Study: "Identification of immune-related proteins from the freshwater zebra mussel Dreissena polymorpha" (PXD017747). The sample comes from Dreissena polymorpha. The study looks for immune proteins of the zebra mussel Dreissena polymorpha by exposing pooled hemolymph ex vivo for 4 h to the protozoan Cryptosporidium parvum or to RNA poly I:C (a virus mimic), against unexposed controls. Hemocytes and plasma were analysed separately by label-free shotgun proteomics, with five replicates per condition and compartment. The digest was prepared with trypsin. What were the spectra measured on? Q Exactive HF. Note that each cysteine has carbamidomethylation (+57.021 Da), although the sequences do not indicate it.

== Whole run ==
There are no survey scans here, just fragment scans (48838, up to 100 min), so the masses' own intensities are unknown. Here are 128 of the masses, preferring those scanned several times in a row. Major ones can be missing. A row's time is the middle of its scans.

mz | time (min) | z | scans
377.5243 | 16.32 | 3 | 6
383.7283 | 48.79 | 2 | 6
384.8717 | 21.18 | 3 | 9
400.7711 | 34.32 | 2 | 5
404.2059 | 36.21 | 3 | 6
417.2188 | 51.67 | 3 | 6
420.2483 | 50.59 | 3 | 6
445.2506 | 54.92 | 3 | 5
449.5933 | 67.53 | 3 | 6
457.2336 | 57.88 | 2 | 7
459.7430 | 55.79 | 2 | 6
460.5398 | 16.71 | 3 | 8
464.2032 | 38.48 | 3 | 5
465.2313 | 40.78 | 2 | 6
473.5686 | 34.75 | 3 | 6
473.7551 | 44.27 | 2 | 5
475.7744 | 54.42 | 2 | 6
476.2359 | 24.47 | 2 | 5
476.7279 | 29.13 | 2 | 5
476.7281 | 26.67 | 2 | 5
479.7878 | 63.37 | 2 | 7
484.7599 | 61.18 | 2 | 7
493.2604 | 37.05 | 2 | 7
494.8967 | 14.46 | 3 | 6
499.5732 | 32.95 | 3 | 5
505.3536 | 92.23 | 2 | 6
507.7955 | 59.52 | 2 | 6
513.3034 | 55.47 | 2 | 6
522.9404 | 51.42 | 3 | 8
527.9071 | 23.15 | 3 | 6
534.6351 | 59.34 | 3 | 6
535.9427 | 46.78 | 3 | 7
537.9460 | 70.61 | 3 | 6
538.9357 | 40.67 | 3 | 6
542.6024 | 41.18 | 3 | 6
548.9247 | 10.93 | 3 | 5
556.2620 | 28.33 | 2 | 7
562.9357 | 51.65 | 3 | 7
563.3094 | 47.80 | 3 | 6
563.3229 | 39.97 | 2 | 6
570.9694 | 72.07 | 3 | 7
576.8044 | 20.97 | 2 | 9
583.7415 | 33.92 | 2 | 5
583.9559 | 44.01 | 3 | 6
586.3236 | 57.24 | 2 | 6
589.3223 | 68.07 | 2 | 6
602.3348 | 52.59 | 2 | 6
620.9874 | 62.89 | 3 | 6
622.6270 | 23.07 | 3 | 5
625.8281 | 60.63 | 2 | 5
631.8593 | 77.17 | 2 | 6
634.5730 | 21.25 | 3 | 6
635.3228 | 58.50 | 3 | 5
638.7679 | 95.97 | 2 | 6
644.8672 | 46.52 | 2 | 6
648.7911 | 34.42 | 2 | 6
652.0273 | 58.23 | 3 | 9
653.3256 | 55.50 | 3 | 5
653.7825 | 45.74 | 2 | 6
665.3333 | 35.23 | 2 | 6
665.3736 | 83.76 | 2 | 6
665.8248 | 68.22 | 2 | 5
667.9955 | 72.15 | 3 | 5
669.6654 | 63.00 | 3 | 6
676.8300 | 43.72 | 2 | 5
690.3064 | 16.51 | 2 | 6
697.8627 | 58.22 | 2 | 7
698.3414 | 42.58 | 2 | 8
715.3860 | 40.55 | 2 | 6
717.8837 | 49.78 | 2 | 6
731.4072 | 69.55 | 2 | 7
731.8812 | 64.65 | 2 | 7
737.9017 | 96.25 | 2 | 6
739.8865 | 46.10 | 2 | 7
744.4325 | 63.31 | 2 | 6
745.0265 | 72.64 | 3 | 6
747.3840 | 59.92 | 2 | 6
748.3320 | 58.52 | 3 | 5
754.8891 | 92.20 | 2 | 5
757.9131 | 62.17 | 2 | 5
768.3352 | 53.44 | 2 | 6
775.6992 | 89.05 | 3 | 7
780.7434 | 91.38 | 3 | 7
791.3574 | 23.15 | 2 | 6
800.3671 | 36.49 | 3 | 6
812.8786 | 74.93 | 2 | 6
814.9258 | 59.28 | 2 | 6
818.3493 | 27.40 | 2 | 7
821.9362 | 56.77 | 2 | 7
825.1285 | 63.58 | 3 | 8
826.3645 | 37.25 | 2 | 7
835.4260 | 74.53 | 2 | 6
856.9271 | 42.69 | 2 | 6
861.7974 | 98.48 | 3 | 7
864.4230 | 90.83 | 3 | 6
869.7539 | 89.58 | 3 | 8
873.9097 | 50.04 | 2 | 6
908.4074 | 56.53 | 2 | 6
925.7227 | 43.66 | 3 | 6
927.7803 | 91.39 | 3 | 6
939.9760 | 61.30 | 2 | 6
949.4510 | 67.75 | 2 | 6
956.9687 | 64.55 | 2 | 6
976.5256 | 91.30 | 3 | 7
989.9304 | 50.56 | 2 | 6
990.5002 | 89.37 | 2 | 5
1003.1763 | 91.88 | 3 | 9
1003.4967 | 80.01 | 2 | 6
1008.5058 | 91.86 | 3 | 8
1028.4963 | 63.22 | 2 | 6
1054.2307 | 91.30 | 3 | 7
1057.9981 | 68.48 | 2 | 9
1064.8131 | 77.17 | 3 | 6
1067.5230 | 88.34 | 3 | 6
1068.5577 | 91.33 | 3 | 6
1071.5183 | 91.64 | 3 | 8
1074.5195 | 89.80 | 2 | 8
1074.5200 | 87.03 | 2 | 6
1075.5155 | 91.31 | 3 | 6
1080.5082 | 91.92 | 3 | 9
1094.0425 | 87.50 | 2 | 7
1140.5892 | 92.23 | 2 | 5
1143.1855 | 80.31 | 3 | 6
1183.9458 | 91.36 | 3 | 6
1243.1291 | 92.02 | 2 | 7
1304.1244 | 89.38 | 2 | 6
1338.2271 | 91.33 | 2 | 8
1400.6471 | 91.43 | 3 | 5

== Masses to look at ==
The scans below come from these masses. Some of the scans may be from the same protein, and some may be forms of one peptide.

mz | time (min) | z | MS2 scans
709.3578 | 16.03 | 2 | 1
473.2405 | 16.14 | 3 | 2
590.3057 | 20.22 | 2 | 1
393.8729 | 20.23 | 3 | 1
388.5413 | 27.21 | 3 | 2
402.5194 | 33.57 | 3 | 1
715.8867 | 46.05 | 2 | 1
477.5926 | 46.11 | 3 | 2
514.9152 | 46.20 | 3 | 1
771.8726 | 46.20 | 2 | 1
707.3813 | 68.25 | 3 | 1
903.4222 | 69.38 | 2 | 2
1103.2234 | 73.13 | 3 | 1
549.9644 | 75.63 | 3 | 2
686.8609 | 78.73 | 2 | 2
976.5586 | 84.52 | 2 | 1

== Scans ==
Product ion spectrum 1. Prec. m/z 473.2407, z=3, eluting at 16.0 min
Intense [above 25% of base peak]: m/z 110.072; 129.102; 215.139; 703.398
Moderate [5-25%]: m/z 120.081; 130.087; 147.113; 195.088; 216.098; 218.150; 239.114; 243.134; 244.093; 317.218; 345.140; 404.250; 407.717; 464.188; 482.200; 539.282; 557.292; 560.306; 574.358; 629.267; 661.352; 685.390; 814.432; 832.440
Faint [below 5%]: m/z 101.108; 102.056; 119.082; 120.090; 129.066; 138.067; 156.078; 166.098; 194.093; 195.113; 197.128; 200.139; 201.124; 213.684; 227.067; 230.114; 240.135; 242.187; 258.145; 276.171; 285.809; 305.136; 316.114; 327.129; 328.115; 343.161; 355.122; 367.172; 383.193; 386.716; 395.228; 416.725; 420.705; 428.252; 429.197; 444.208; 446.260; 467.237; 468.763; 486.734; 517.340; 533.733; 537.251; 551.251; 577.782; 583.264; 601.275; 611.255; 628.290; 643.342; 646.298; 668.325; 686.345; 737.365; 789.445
Leading candidate: HTQDFKTNEVAK [secure]
Fragment matches: 129.102 y1-H2O | 110.072 imm. H | 130.087 y1-NH3 | 661.352 y6 | 147.113 y1 | 482.200 b4 | 120.081 imm. F | 345.140 internal-TQD | 218.150 y2 | 239.114 b2 | 464.188 b4-H2O | 629.267 b5 | 244.093 internal-QD | 317.218 y3 | 216.098 internal-TN | 560.306 y5 | 601.275 a5 | 428.252 y4-H2O | 276.171 internal-FK | 789.445 y7 | 611.255 b5-H2O | 200.139 y2-H2O | 102.056 imm. E | 395.228 y7++ | 343.161 internal-NEV | 230.114 internal-TQ | 444.208 internal-TNEV | 643.342 y6-H2O | 201.124 y2-NH3 | 468.763 y8++ | 486.734 b8++ | 367.172 b3 | 101.108 imm. K | 467.237 p-H2O+++ | 327.129 internal-TQD-H2O | 446.260 y4 | 420.705 b7-H2O++ | 551.251 b9++ | 386.716 y7-NH3++

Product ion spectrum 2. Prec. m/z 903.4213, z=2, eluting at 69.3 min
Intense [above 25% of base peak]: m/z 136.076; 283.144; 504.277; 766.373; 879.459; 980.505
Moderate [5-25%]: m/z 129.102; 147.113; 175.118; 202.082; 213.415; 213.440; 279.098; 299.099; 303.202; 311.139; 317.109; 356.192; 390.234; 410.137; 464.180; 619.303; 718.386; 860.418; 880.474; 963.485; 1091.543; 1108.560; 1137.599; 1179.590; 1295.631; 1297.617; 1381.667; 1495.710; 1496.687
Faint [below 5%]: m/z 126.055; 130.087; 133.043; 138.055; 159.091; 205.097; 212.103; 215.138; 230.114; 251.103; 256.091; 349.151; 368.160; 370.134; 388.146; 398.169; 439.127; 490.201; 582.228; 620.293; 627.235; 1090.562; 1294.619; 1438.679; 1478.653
Leading candidate: YFGGSDAQTIFDNSGVK [secure]
Fragment matches: 136.076 imm. Y | 283.144 a2 | 766.373 y7 | 980.505 y9 | 879.459 y8 | 504.277 y5 | 1495.710 y15 | 619.303 y6 | 1179.590 y11 | 311.139 b2 | 129.102 y1-H2O | 1108.560 y10 | 1091.543 y10-NH3 | 390.234 y4 | 147.113 y1 | 317.109 internal-DNS | 464.180 internal-FDNS | 299.099 internal-DNS-H2O | 202.082 internal-NS | 963.485 y9-NH3 | 1295.631 y12 isotope | 303.202 y3 | 1381.667 y13 | 368.160 b3 | 205.097 internal-FG | 212.103 internal-QT-H2O | 1438.679 y14 | 1294.619 y12 | 627.235 b6 | 1090.562 y10-H2O | 215.138 internal-TI | 130.087 y1-NH3 | 230.114 internal-QT | 349.151 internal-FGGS

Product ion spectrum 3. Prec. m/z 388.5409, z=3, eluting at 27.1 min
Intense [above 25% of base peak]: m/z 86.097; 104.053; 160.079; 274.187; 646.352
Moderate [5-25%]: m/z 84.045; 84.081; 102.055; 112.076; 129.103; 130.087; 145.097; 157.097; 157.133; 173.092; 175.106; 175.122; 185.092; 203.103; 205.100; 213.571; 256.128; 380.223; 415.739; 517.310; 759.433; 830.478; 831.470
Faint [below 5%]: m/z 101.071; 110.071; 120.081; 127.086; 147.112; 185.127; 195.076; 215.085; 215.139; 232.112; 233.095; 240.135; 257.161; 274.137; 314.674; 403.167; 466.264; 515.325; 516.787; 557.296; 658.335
Leading candidate: MTTAIEKDVR [secure]
Fragment matches: 274.187 y2 | 104.053 imm. M | 86.097 imm. L/I | 646.352 y5 | 759.433 y6 | 185.092 internal-TT-H2O | 830.478 y7 | 517.310 y4 | 175.122 y1 | 145.097 internal-TA-CO | 203.103 internal-TT | 205.100 a2 | 380.223 y6++ | 84.081 imm. K-NH3 | 84.045 imm. E-H2O | 415.739 y7++ | 173.092 internal-TA | 157.133 internal-AI-CO | 175.106 internal-TT-CO | 102.055 imm. E | 466.264 y8++ | 233.095 b2 | 257.161 y2-NH3 | 314.674 y5-H2O++ | 516.787 y9++ | 185.127 internal-AI | 215.085 b2-H2O

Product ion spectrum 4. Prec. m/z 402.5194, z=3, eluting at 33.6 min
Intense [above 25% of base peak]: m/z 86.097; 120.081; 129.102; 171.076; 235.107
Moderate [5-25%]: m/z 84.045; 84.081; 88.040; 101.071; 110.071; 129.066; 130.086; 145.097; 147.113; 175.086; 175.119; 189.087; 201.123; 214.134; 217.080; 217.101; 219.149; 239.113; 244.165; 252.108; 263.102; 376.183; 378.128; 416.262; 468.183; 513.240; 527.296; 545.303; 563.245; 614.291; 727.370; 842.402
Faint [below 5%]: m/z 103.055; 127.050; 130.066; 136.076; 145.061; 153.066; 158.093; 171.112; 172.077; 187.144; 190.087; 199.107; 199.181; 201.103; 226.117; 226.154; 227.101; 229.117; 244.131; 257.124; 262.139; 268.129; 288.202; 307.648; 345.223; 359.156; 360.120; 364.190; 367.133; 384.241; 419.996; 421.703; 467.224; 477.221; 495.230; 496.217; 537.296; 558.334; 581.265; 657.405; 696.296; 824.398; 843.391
Leading candidate: TDFDLTHNDK [secure]
Fragment matches: 120.081 imm. F | 235.107 internal-DF-CO | 86.097 imm. L/I | 129.102 y1-H2O | 84.081 imm. K-NH3 | 614.291 y5 | 263.102 internal-DF | 110.071 imm. H | 513.240 y4 | 189.087 a2 | 147.113 y1 | 376.183 y3 | 201.123 internal-DL-CO | 842.402 y7 | 130.086 y1-NH3 | 378.128 internal-DFD | 239.113 internal-TH | 727.370 y6 | 252.108 internal-HN | 217.080 b2 | 88.040 imm. D | 468.183 internal-THND | 364.190 y6++ | 262.139 y2 | 824.398 y7-H2O | 495.230 y4-H2O | 496.217 y4-NH3 | 359.156 y3-NH3 | 257.124 y4++ | 421.703 y7++ | 229.117 internal-DL | 367.133 internal-HND | 307.648 y5++ | 244.131 y2-H2O | 467.224 internal-DLTH

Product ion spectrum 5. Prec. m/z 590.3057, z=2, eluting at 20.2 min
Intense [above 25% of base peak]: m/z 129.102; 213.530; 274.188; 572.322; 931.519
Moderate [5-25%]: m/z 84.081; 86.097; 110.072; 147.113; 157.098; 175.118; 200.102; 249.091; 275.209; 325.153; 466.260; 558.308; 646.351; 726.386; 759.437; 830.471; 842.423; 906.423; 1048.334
Against scan 3, the neutral mass is about 16.00 Da heavier. Recurring here: that scan's y1, y2, y5, y6, y7 and y8++. Shifted by that mass: scan 3's b2 to 249.091.
Leading candidate: M(+15.99)TTAIEKDVR [secure]
Fragment matches: 274.188 y2 | 931.519 y8 | 646.351 y5 | 830.471 y7 | 84.081 imm. K-NH3 | 249.091 b2 | 86.097 imm. L/I | 759.437 y6 | 175.118 y1 | 906.423 b8 | 842.423 b8-CH4SO | 466.260 y8++ | 558.308 p-CH4SO++

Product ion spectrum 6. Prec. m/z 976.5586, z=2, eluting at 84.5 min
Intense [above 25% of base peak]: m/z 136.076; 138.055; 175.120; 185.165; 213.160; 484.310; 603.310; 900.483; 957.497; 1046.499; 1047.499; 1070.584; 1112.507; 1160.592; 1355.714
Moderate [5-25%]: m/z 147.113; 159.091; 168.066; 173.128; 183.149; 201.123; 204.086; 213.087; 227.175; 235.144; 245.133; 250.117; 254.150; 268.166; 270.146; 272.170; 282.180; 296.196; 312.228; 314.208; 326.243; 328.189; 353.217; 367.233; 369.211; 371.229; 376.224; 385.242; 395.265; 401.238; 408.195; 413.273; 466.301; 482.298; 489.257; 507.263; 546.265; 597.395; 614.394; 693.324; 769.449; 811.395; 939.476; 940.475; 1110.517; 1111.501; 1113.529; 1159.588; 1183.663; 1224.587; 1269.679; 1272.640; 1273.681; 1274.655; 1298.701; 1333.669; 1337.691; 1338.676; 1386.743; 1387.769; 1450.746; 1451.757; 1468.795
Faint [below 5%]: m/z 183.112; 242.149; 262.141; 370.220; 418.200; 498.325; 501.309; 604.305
Leading candidate: IVVTAIGDLLGPTVNNLDK [secure]
Fragment matches: 957.497 y9 | 213.160 b2 | 185.165 a2 | 1355.714 y13 | 900.483 y8 | 603.310 y5 | 1070.584 y10 | 484.310 b5 | 385.242 internal-VTAI | 1468.795 y14 | 371.229 internal-VVTA | 1338.676 y13-NH3 | 466.301 b5-H2O | 769.449 b8 | 1183.663 y11 | 940.475 y9-NH3 | 147.113 y1 | 1337.691 y13-H2O | 268.166 internal-LGP | 227.175 internal-LL | 201.123 internal-VT | 1451.757 y14-NH3 | 939.476 y9-H2O | 395.265 b4-H2O | 369.211 internal-LGPT | 597.395 b6 | 1298.701 y12 | 173.128 internal-VT-CO | 312.228 b3 | 413.273 b4 | 489.257 y4 | 183.112 internal-VT-H2O | 242.149 internal-AIG | 262.141 y2

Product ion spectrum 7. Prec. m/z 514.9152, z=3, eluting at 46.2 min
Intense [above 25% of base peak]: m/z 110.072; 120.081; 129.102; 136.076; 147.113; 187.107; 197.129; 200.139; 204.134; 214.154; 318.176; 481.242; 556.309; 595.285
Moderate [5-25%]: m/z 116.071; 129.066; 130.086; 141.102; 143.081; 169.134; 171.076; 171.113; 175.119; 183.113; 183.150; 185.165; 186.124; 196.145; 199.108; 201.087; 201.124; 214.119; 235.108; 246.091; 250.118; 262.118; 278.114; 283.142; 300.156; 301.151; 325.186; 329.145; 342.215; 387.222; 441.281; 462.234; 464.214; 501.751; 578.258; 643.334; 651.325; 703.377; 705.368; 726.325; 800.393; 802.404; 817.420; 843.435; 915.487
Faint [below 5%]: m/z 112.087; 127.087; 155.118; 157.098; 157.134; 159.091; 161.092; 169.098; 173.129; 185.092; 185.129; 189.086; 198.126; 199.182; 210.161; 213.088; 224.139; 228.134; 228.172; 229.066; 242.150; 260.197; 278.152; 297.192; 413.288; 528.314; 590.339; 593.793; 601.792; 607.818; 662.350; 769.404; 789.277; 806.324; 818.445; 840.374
Leading candidate: KVNVDFNMNYNGK [secure]
Fragment matches: 129.102 y1-H2O | 120.081 imm. F | 556.309 b5 | 136.076 imm. Y | 595.285 y5 | 147.113 y1 | 204.134 y2 | 318.176 y3 | 481.242 y4 | 187.107 y2-NH3 | 214.119 internal-VN | 301.151 y3-NH3 | 130.086 y1-NH3 | 186.124 y2-H2O | 578.258 y5-NH3 | 441.281 b4 | 726.325 y6 | 703.377 b6 | 342.215 b3 | 817.420 b7 | 800.393 b7-NH3 | 278.114 internal-NY | 246.091 internal-NM | 464.214 y4-NH3 | 329.145 internal-NVD | 250.118 internal-NY-CO | 262.118 internal-FN | 325.186 b3-NH3 | 413.288 a4 | 528.314 a5 | 228.172 b2 | 840.374 y7 | 210.161 b2-H2O

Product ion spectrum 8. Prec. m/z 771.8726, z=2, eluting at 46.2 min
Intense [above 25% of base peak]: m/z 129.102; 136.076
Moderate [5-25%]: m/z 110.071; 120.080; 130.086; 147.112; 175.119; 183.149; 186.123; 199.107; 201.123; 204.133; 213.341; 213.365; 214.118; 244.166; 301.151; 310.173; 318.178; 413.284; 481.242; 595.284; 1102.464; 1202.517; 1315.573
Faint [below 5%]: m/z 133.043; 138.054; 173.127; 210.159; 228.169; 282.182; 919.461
The same neutral mass as scan 7, in a different charge state and at about the same time. The peaks in common include that scan's b2, y1, y2, y3, y4 and y5.
Leading candidate: KVNVDFNMNYNGK [secure]
Fragment matches: 129.102 y1-H2O | 136.076 imm. Y | 204.133 y2 | 147.112 y1 | 1315.573 y11 | 318.178 y3 | 1102.464 y9 | 120.080 imm. F | 130.086 y1-NH3 | 186.123 y2-H2O | 481.242 y4 | 595.284 y5 | 301.151 y3-NH3 | 228.169 b2 | 210.159 b2-H2O

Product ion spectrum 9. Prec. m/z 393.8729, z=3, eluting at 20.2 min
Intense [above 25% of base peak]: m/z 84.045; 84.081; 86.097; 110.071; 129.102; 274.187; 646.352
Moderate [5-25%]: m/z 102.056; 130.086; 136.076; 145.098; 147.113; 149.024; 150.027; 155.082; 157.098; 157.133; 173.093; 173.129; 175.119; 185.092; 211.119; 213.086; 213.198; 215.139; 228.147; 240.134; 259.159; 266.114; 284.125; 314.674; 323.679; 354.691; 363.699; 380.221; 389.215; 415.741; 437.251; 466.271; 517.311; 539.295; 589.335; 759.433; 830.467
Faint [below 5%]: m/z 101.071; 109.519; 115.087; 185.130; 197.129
The same neutral mass as scan 5, in a different charge state and at about the same time. The peaks in common include scan 5's y1, y2, y5, y6 and y7.
Leading candidate: M(+15.99)TTAIEKDVR [secure]
Fragment matches: 274.187 y2 | 86.097 imm. L/I | 84.045 imm. E-H2O | 646.352 y5 | 84.081 imm. K-NH3 | 175.119 y1 | 155.082 internal-TA-H2O | 517.311 y4 | 415.741 y7++ | 389.215 y3 | 314.674 y5-H2O++ | 759.433 y6 | 102.056 imm. E | 145.098 internal-TA-CO | 380.221 y6++ | 157.133 internal-AI-CO | 185.092 b2-CH4SO | 259.159 y4++ | 830.467 y7 | 173.093 internal-TA | 323.679 y5++ | 185.130 internal-AI

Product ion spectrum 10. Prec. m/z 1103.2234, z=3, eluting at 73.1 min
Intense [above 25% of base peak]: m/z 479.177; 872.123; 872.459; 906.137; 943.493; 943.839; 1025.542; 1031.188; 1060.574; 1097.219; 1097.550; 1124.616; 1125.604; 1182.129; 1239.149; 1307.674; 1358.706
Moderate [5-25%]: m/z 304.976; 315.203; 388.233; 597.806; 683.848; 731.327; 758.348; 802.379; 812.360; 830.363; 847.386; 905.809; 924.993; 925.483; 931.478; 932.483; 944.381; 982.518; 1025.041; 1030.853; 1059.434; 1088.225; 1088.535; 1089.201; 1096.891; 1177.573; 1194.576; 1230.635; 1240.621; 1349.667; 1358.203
Leading candidate: TDFDLTHNDKASIVNAVVATPFNRYENVR with an M+1 precursor [probable]
Fragment matches: 1097.550 y8 | 1239.149 y22++ | 1124.616 y20++ | 1307.674 y23++ | 1060.574 y19++ | 1358.706 y24++ isotope | 1025.542 y18++ isotope | 1097.219 p-NH3+++ | 1182.129 y21++ | 479.177 b4 | 1349.667 y11-NH3 | 1025.041 y18++ | 1358.203 y24++ | 1230.635 y22-NH3++ | 1096.891 p-H2O+++ | 1059.434 b9 | 830.363 b7 | 924.993 y16++ | 1177.573 y9-NH3 | 802.379 a7 | 683.848 y11++ | 597.806 y9++ | 388.233 y3 | 812.360 b7-H2O

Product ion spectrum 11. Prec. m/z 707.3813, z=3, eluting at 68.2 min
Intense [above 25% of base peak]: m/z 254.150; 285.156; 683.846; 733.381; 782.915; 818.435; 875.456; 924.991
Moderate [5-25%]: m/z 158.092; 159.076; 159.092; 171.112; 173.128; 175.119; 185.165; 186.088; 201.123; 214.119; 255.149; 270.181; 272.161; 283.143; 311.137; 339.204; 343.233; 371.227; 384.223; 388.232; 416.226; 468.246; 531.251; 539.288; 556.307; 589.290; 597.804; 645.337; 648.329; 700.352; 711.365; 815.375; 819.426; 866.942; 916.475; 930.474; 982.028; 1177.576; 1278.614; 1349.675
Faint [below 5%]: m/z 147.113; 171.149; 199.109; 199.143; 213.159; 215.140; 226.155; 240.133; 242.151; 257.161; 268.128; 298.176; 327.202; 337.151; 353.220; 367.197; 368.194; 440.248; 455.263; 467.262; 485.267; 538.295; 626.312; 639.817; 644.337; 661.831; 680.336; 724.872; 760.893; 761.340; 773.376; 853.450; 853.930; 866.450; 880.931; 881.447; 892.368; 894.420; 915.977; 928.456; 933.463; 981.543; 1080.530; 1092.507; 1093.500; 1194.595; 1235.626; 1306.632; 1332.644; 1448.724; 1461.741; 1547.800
Leading candidate: ASIVNAVVATPFNRYENVR [secure]
Fragment matches: 875.456 y15++ | 733.381 y12++ | 782.915 y13++ | 254.150 b3-H2O | 924.991 y16++ | 818.435 y14++ | 683.846 y11++ | 285.156 internal-VNA | 1177.576 y9-NH3 | 175.119 y1 | 272.161 b3 | 214.119 internal-VN | 648.329 y10++ | 597.804 y9++ | 186.088 internal-NA | 388.232 y3 | 589.290 y9-NH3++ | 916.475 y16-NH3++ | 173.128 internal-SI-CO | 556.307 b6 | 468.246 b5-NH3 | 185.165 internal-IV-CO | 159.076 b2 | 171.112 internal-AV | 384.223 internal-VNAV | 158.092 y1-NH3 | 1278.614 y10-NH3 | 371.227 b4 | 539.288 b6-NH3 | 270.181 internal-AVV | 201.123 internal-SI | 343.233 a4 | 680.336 y5 | 467.262 b5-H2O | 1448.724 y12-NH3 | 213.159 internal-IV | 327.202 internal-IVN | 915.977 y16-H2O++ | 1194.595 y9 | 1547.800 y13-NH3 | 538.295 b6-H2O | 866.450 y15-H2O++ | 199.143 internal-VV | 257.161 y2-NH3 | 1080.530 y8-NH3 | 933.463 y7-NH3 | 724.872 y12-NH3++ | 485.267 b5 | 171.149 internal-VV-CO | 353.220 b4-H2O | 199.109 internal-TP | 639.817 y10-NH3++

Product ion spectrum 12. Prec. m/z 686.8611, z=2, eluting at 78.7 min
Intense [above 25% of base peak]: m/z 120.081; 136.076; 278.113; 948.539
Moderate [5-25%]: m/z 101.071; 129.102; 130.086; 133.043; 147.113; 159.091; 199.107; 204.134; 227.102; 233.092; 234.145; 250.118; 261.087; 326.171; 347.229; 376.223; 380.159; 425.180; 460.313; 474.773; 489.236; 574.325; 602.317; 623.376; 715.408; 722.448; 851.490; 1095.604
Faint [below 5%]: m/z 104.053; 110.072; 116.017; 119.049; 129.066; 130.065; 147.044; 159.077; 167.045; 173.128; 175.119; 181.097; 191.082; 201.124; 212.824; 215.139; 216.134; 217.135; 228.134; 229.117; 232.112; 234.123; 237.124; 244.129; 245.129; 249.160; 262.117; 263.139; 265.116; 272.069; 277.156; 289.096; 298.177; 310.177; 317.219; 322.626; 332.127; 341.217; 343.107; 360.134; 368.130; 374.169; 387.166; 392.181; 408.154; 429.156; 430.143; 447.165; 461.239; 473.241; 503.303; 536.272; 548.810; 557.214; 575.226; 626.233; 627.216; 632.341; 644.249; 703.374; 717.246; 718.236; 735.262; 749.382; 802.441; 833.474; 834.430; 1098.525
Leading candidate: YNFPEVYLLSK [secure]
Fragment matches: 136.076 imm. Y | 278.113 b2 | 948.539 y8 | 120.081 imm. F | 326.171 internal-PEV | 261.087 b2-NH3 | 227.102 internal-PE | 602.317 internal-PEVYL | 474.773 y8++ | 129.102 y1-H2O | 234.145 y2 | 623.376 y5 | 489.236 internal-PEVY | 250.118 a2 | 851.490 y7 | 722.448 y6 | 347.229 y3 | 460.313 y4 | 147.113 y1 | 199.107 internal-PE-CO | 1095.604 y9 | 425.180 b3 | 376.223 internal-VYL | 130.086 y1-NH3 | 234.123 internal-NF-CO | 277.156 internal-YL | 173.128 internal-LS-CO | 216.134 y2-H2O | 374.169 internal-FPE | 245.129 internal-FP | 263.139 internal-VY | 392.181 internal-EVY | 217.135 internal-FP-CO | 249.160 internal-YL-CO | 201.124 internal-LS | 408.154 b3-NH3 | 262.117 internal-NF | 229.117 internal-EV | 473.241 internal-FPEV | 833.474 y7-H2O

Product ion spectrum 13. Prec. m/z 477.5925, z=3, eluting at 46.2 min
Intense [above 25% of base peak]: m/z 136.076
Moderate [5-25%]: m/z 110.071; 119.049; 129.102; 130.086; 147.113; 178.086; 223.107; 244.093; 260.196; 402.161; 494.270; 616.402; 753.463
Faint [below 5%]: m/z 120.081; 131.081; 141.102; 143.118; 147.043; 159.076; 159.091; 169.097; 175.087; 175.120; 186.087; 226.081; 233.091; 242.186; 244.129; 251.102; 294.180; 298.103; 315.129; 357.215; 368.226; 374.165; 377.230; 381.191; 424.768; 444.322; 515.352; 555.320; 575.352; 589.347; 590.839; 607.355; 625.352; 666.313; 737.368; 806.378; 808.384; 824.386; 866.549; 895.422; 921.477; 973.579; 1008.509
Leading candidate: YSANEIHTAALLK [secure]
Fragment matches: 136.076 imm. Y | 129.102 y1-H2O | 147.113 y1 | 223.107 a2 | 130.086 y1-NH3 | 753.463 y7 | 260.196 y2 | 244.093 internal-NE | 110.071 imm. H | 616.402 y6 | 402.161 internal-SANE | 315.129 internal-ANE | 866.549 y8 | 251.102 b2 | 131.081 internal-SA-CO | 159.076 internal-SA | 186.087 internal-AN | 377.230 y7++ | 515.352 y5 | 555.320 y10++ | 590.839 y11++ | 233.091 b2-H2O | 424.768 y8-H2O++ | 244.129 internal-TAA | 444.322 y4 | 368.226 y7-H2O++ | 625.352 y12-H2O++ | 357.215 internal-TAAL | 242.186 y2-H2O | 226.081 internal-NE-H2O

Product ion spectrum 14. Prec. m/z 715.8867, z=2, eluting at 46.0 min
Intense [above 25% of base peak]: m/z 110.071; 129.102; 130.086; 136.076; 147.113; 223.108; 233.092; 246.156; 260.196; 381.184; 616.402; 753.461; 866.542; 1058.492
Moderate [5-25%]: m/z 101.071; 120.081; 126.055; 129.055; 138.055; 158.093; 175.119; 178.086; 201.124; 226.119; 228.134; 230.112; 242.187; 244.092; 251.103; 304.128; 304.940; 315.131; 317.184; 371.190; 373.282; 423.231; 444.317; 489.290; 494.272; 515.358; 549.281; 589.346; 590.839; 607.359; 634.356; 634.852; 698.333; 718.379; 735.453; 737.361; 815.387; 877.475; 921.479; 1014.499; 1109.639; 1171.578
The same neutral mass as scan 13, at another charge and at about the same time. Recurring here: that scan's y1, y2, y4, y5, y6, y7, y8 and y11++.
Leading candidate: YSANEIHTAALLK [secure]
Fragment matches: 136.076 imm. Y | 129.102 y1-H2O | 147.113 y1 | 223.108 a2 | 110.071 imm. H | 753.461 y7 | 130.086 y1-NH3 | 233.092 b2-H2O | 260.196 y2 | 1058.492 b10 | 616.402 y6 | 866.542 y8 | 251.103 b2 | 244.092 internal-NE | 373.282 y3 | 590.839 y11++ | 515.358 y5 | 1109.639 y10 | 304.128 b3-H2O | 315.131 internal-ANE | 489.290 y9-H2O++ | 735.453 y7-H2O | 1171.578 b11 | 634.852 y12++ isotope | 242.187 y2-H2O | 634.356 y12++ | 444.317 y4

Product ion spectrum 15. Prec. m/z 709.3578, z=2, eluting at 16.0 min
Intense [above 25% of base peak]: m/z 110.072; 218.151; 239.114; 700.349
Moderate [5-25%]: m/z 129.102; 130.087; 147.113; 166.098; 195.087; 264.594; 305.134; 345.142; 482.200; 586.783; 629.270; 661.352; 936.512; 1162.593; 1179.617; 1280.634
The same neutral mass as scan 1, at another charge and at about the same time. The peaks in common include that scan's b2, b4, b5, y1, y2 and y6.
Leading candidate: HTQDFKTNEVAK [secure]
Fragment matches: 110.072 imm. H | 239.114 b2 | 700.349 p-H2O++ | 218.151 y2 | 129.102 y1-H2O | 147.113 y1 | 661.352 y6 | 482.200 b4 | 936.512 y8 | 345.142 internal-TQD | 1179.617 y10 | 629.270 b5 | 1280.634 y11 | 1162.593 y10-NH3 | 130.087 y1-NH3

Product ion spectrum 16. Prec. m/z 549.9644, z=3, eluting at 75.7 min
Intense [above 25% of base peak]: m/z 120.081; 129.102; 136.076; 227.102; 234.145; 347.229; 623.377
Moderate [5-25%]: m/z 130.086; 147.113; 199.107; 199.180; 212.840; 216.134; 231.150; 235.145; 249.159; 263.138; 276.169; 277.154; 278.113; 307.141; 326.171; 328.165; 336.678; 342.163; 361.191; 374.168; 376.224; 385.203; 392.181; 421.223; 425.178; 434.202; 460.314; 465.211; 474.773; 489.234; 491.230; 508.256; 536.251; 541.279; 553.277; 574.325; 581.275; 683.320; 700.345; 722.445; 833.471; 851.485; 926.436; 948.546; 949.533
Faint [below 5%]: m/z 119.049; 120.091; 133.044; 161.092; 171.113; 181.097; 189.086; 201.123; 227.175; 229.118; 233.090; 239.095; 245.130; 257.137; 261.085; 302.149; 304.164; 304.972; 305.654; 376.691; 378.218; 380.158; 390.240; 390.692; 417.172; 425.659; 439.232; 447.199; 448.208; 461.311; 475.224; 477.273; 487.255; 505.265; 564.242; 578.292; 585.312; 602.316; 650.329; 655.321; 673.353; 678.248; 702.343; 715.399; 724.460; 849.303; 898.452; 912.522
Compared with scan 12, the neutral mass is about 275.16 Da heavier. Shared peaks include that scan's y2, y3, y4, y5, y6, y7, y8 and y8++. Shifted by that mass: that scan's b2 to 553.277 (b4 here), b3 to 700.345 (b5 here).
Leading candidate: FKYNFPEVYLLSK [secure]
Fragment matches: 120.081 imm. F | 136.076 imm. Y | 129.102 y1-H2O | 234.145 y2 | 227.102 internal-PE | 623.377 y5 | 347.229 y3 | 460.314 y4 | 722.445 y6 | 278.113 internal-YN | 326.171 internal-PEV | 277.154 internal-YL | 249.159 internal-YL-CO | 263.138 internal-VY | 199.107 internal-PE-CO | 536.251 b4-NH3 | 376.224 internal-VYL | 147.113 y1 | 700.345 b5 | 851.485 y7 | 948.546 y8 | 216.134 y2-H2O | 235.145 internal-VY-CO | 553.277 b4 | 425.178 internal-YNF | 392.181 internal-EVY | 683.320 b5-NH3 | 276.169 b2 | 130.086 y1-NH3 | 833.471 y7-H2O | 926.436 b7 | 374.168 internal-FPE | 489.234 internal-PEVY | 474.773 y8++ | 342.163 b5-NH3++ | 421.223 b3-H2O | 199.180 internal-LL-CO | 201.123 internal-LS | 229.118 internal-EV | 602.316 internal-PEVYL | 439.232 b3 | 390.240 internal-YLL | 227.175 internal-LL | 505.265 internal-EVYL | 390.692 b6-NH3++ | 715.399 internal-PEVYLL | 477.273 internal-YLLS | 245.130 internal-FP

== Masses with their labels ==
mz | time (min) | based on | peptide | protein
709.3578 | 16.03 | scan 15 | HTQDFKTNEVAK | VWFD domain-containing protein (A0A9D4H8U5)
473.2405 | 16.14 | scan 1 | HTQDFKTNEVAK | VWFD domain-containing protein (A0A9D4H8U5)
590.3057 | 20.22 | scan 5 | M(+15.99)TTAIEKDVR | VWFD domain-containing protein (A0A9D4H8U5)
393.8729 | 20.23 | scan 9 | M(+15.99)TTAIEKDVR | VWFD domain-containing protein (A0A9D4H8U5)
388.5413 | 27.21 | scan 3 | MTTAIEKDVR | VWFD domain-containing protein (A0A9D4H8U5)
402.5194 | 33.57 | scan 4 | TDFDLTHNDK | VWFD domain-containing protein (A0A9D4H8U5)
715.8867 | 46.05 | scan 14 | YSANEIHTAALLK | VWFD domain-containing protein (A0A9D4H8U5)
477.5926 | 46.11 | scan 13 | YSANEIHTAALLK | VWFD domain-containing protein (A0A9D4H8U5)
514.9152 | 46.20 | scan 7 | KVNVDFNMNYNGK | VWFD domain-containing protein (A0A9D4H8U5)
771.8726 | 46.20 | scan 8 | KVNVDFNMNYNGK | VWFD domain-containing protein (A0A9D4H8U5)
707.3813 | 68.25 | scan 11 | ASIVNAVVATPFNRYENVR | VWFD domain-containing protein (A0A9D4H8U5)
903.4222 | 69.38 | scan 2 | YFGGSDAQTIFDNSGVK | CD109 antigen (A0A9D4K9B4)
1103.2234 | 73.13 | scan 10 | TDFDLTHNDKASIVNAVVATPFNRYENVR with an M+1 precursor | VWFD domain-containing protein (A0A9D4H8U5)
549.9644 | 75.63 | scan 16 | FKYNFPEVYLLSK | VWFD domain-containing protein (A0A9D4H8U5)
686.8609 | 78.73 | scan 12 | YNFPEVYLLSK | VWFD domain-containing protein (A0A9D4H8U5)
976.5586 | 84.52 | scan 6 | IVVTAIGDLLGPTVNNLDK | CD109 antigen (A0A9D4K9B4)

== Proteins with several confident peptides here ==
- Scans 1, 3, 4, 5, 7, 8, 9, 10, 11, 12, 13, 14, 15 and 16: 9 peptides of VWFD domain-containing protein (DPMN_105036, A0A9D4H8U5). These scans cover residues 4-32, 64-76, 117-139, 147-158 and 171-183 of its 1910 residues.
- Scans 2 and 6: 2 peptides of CD109 antigen (DPMN_108528, A0A9D4K9B4). These scans cover residues 638-654 and 922-940 of its 1447 residues.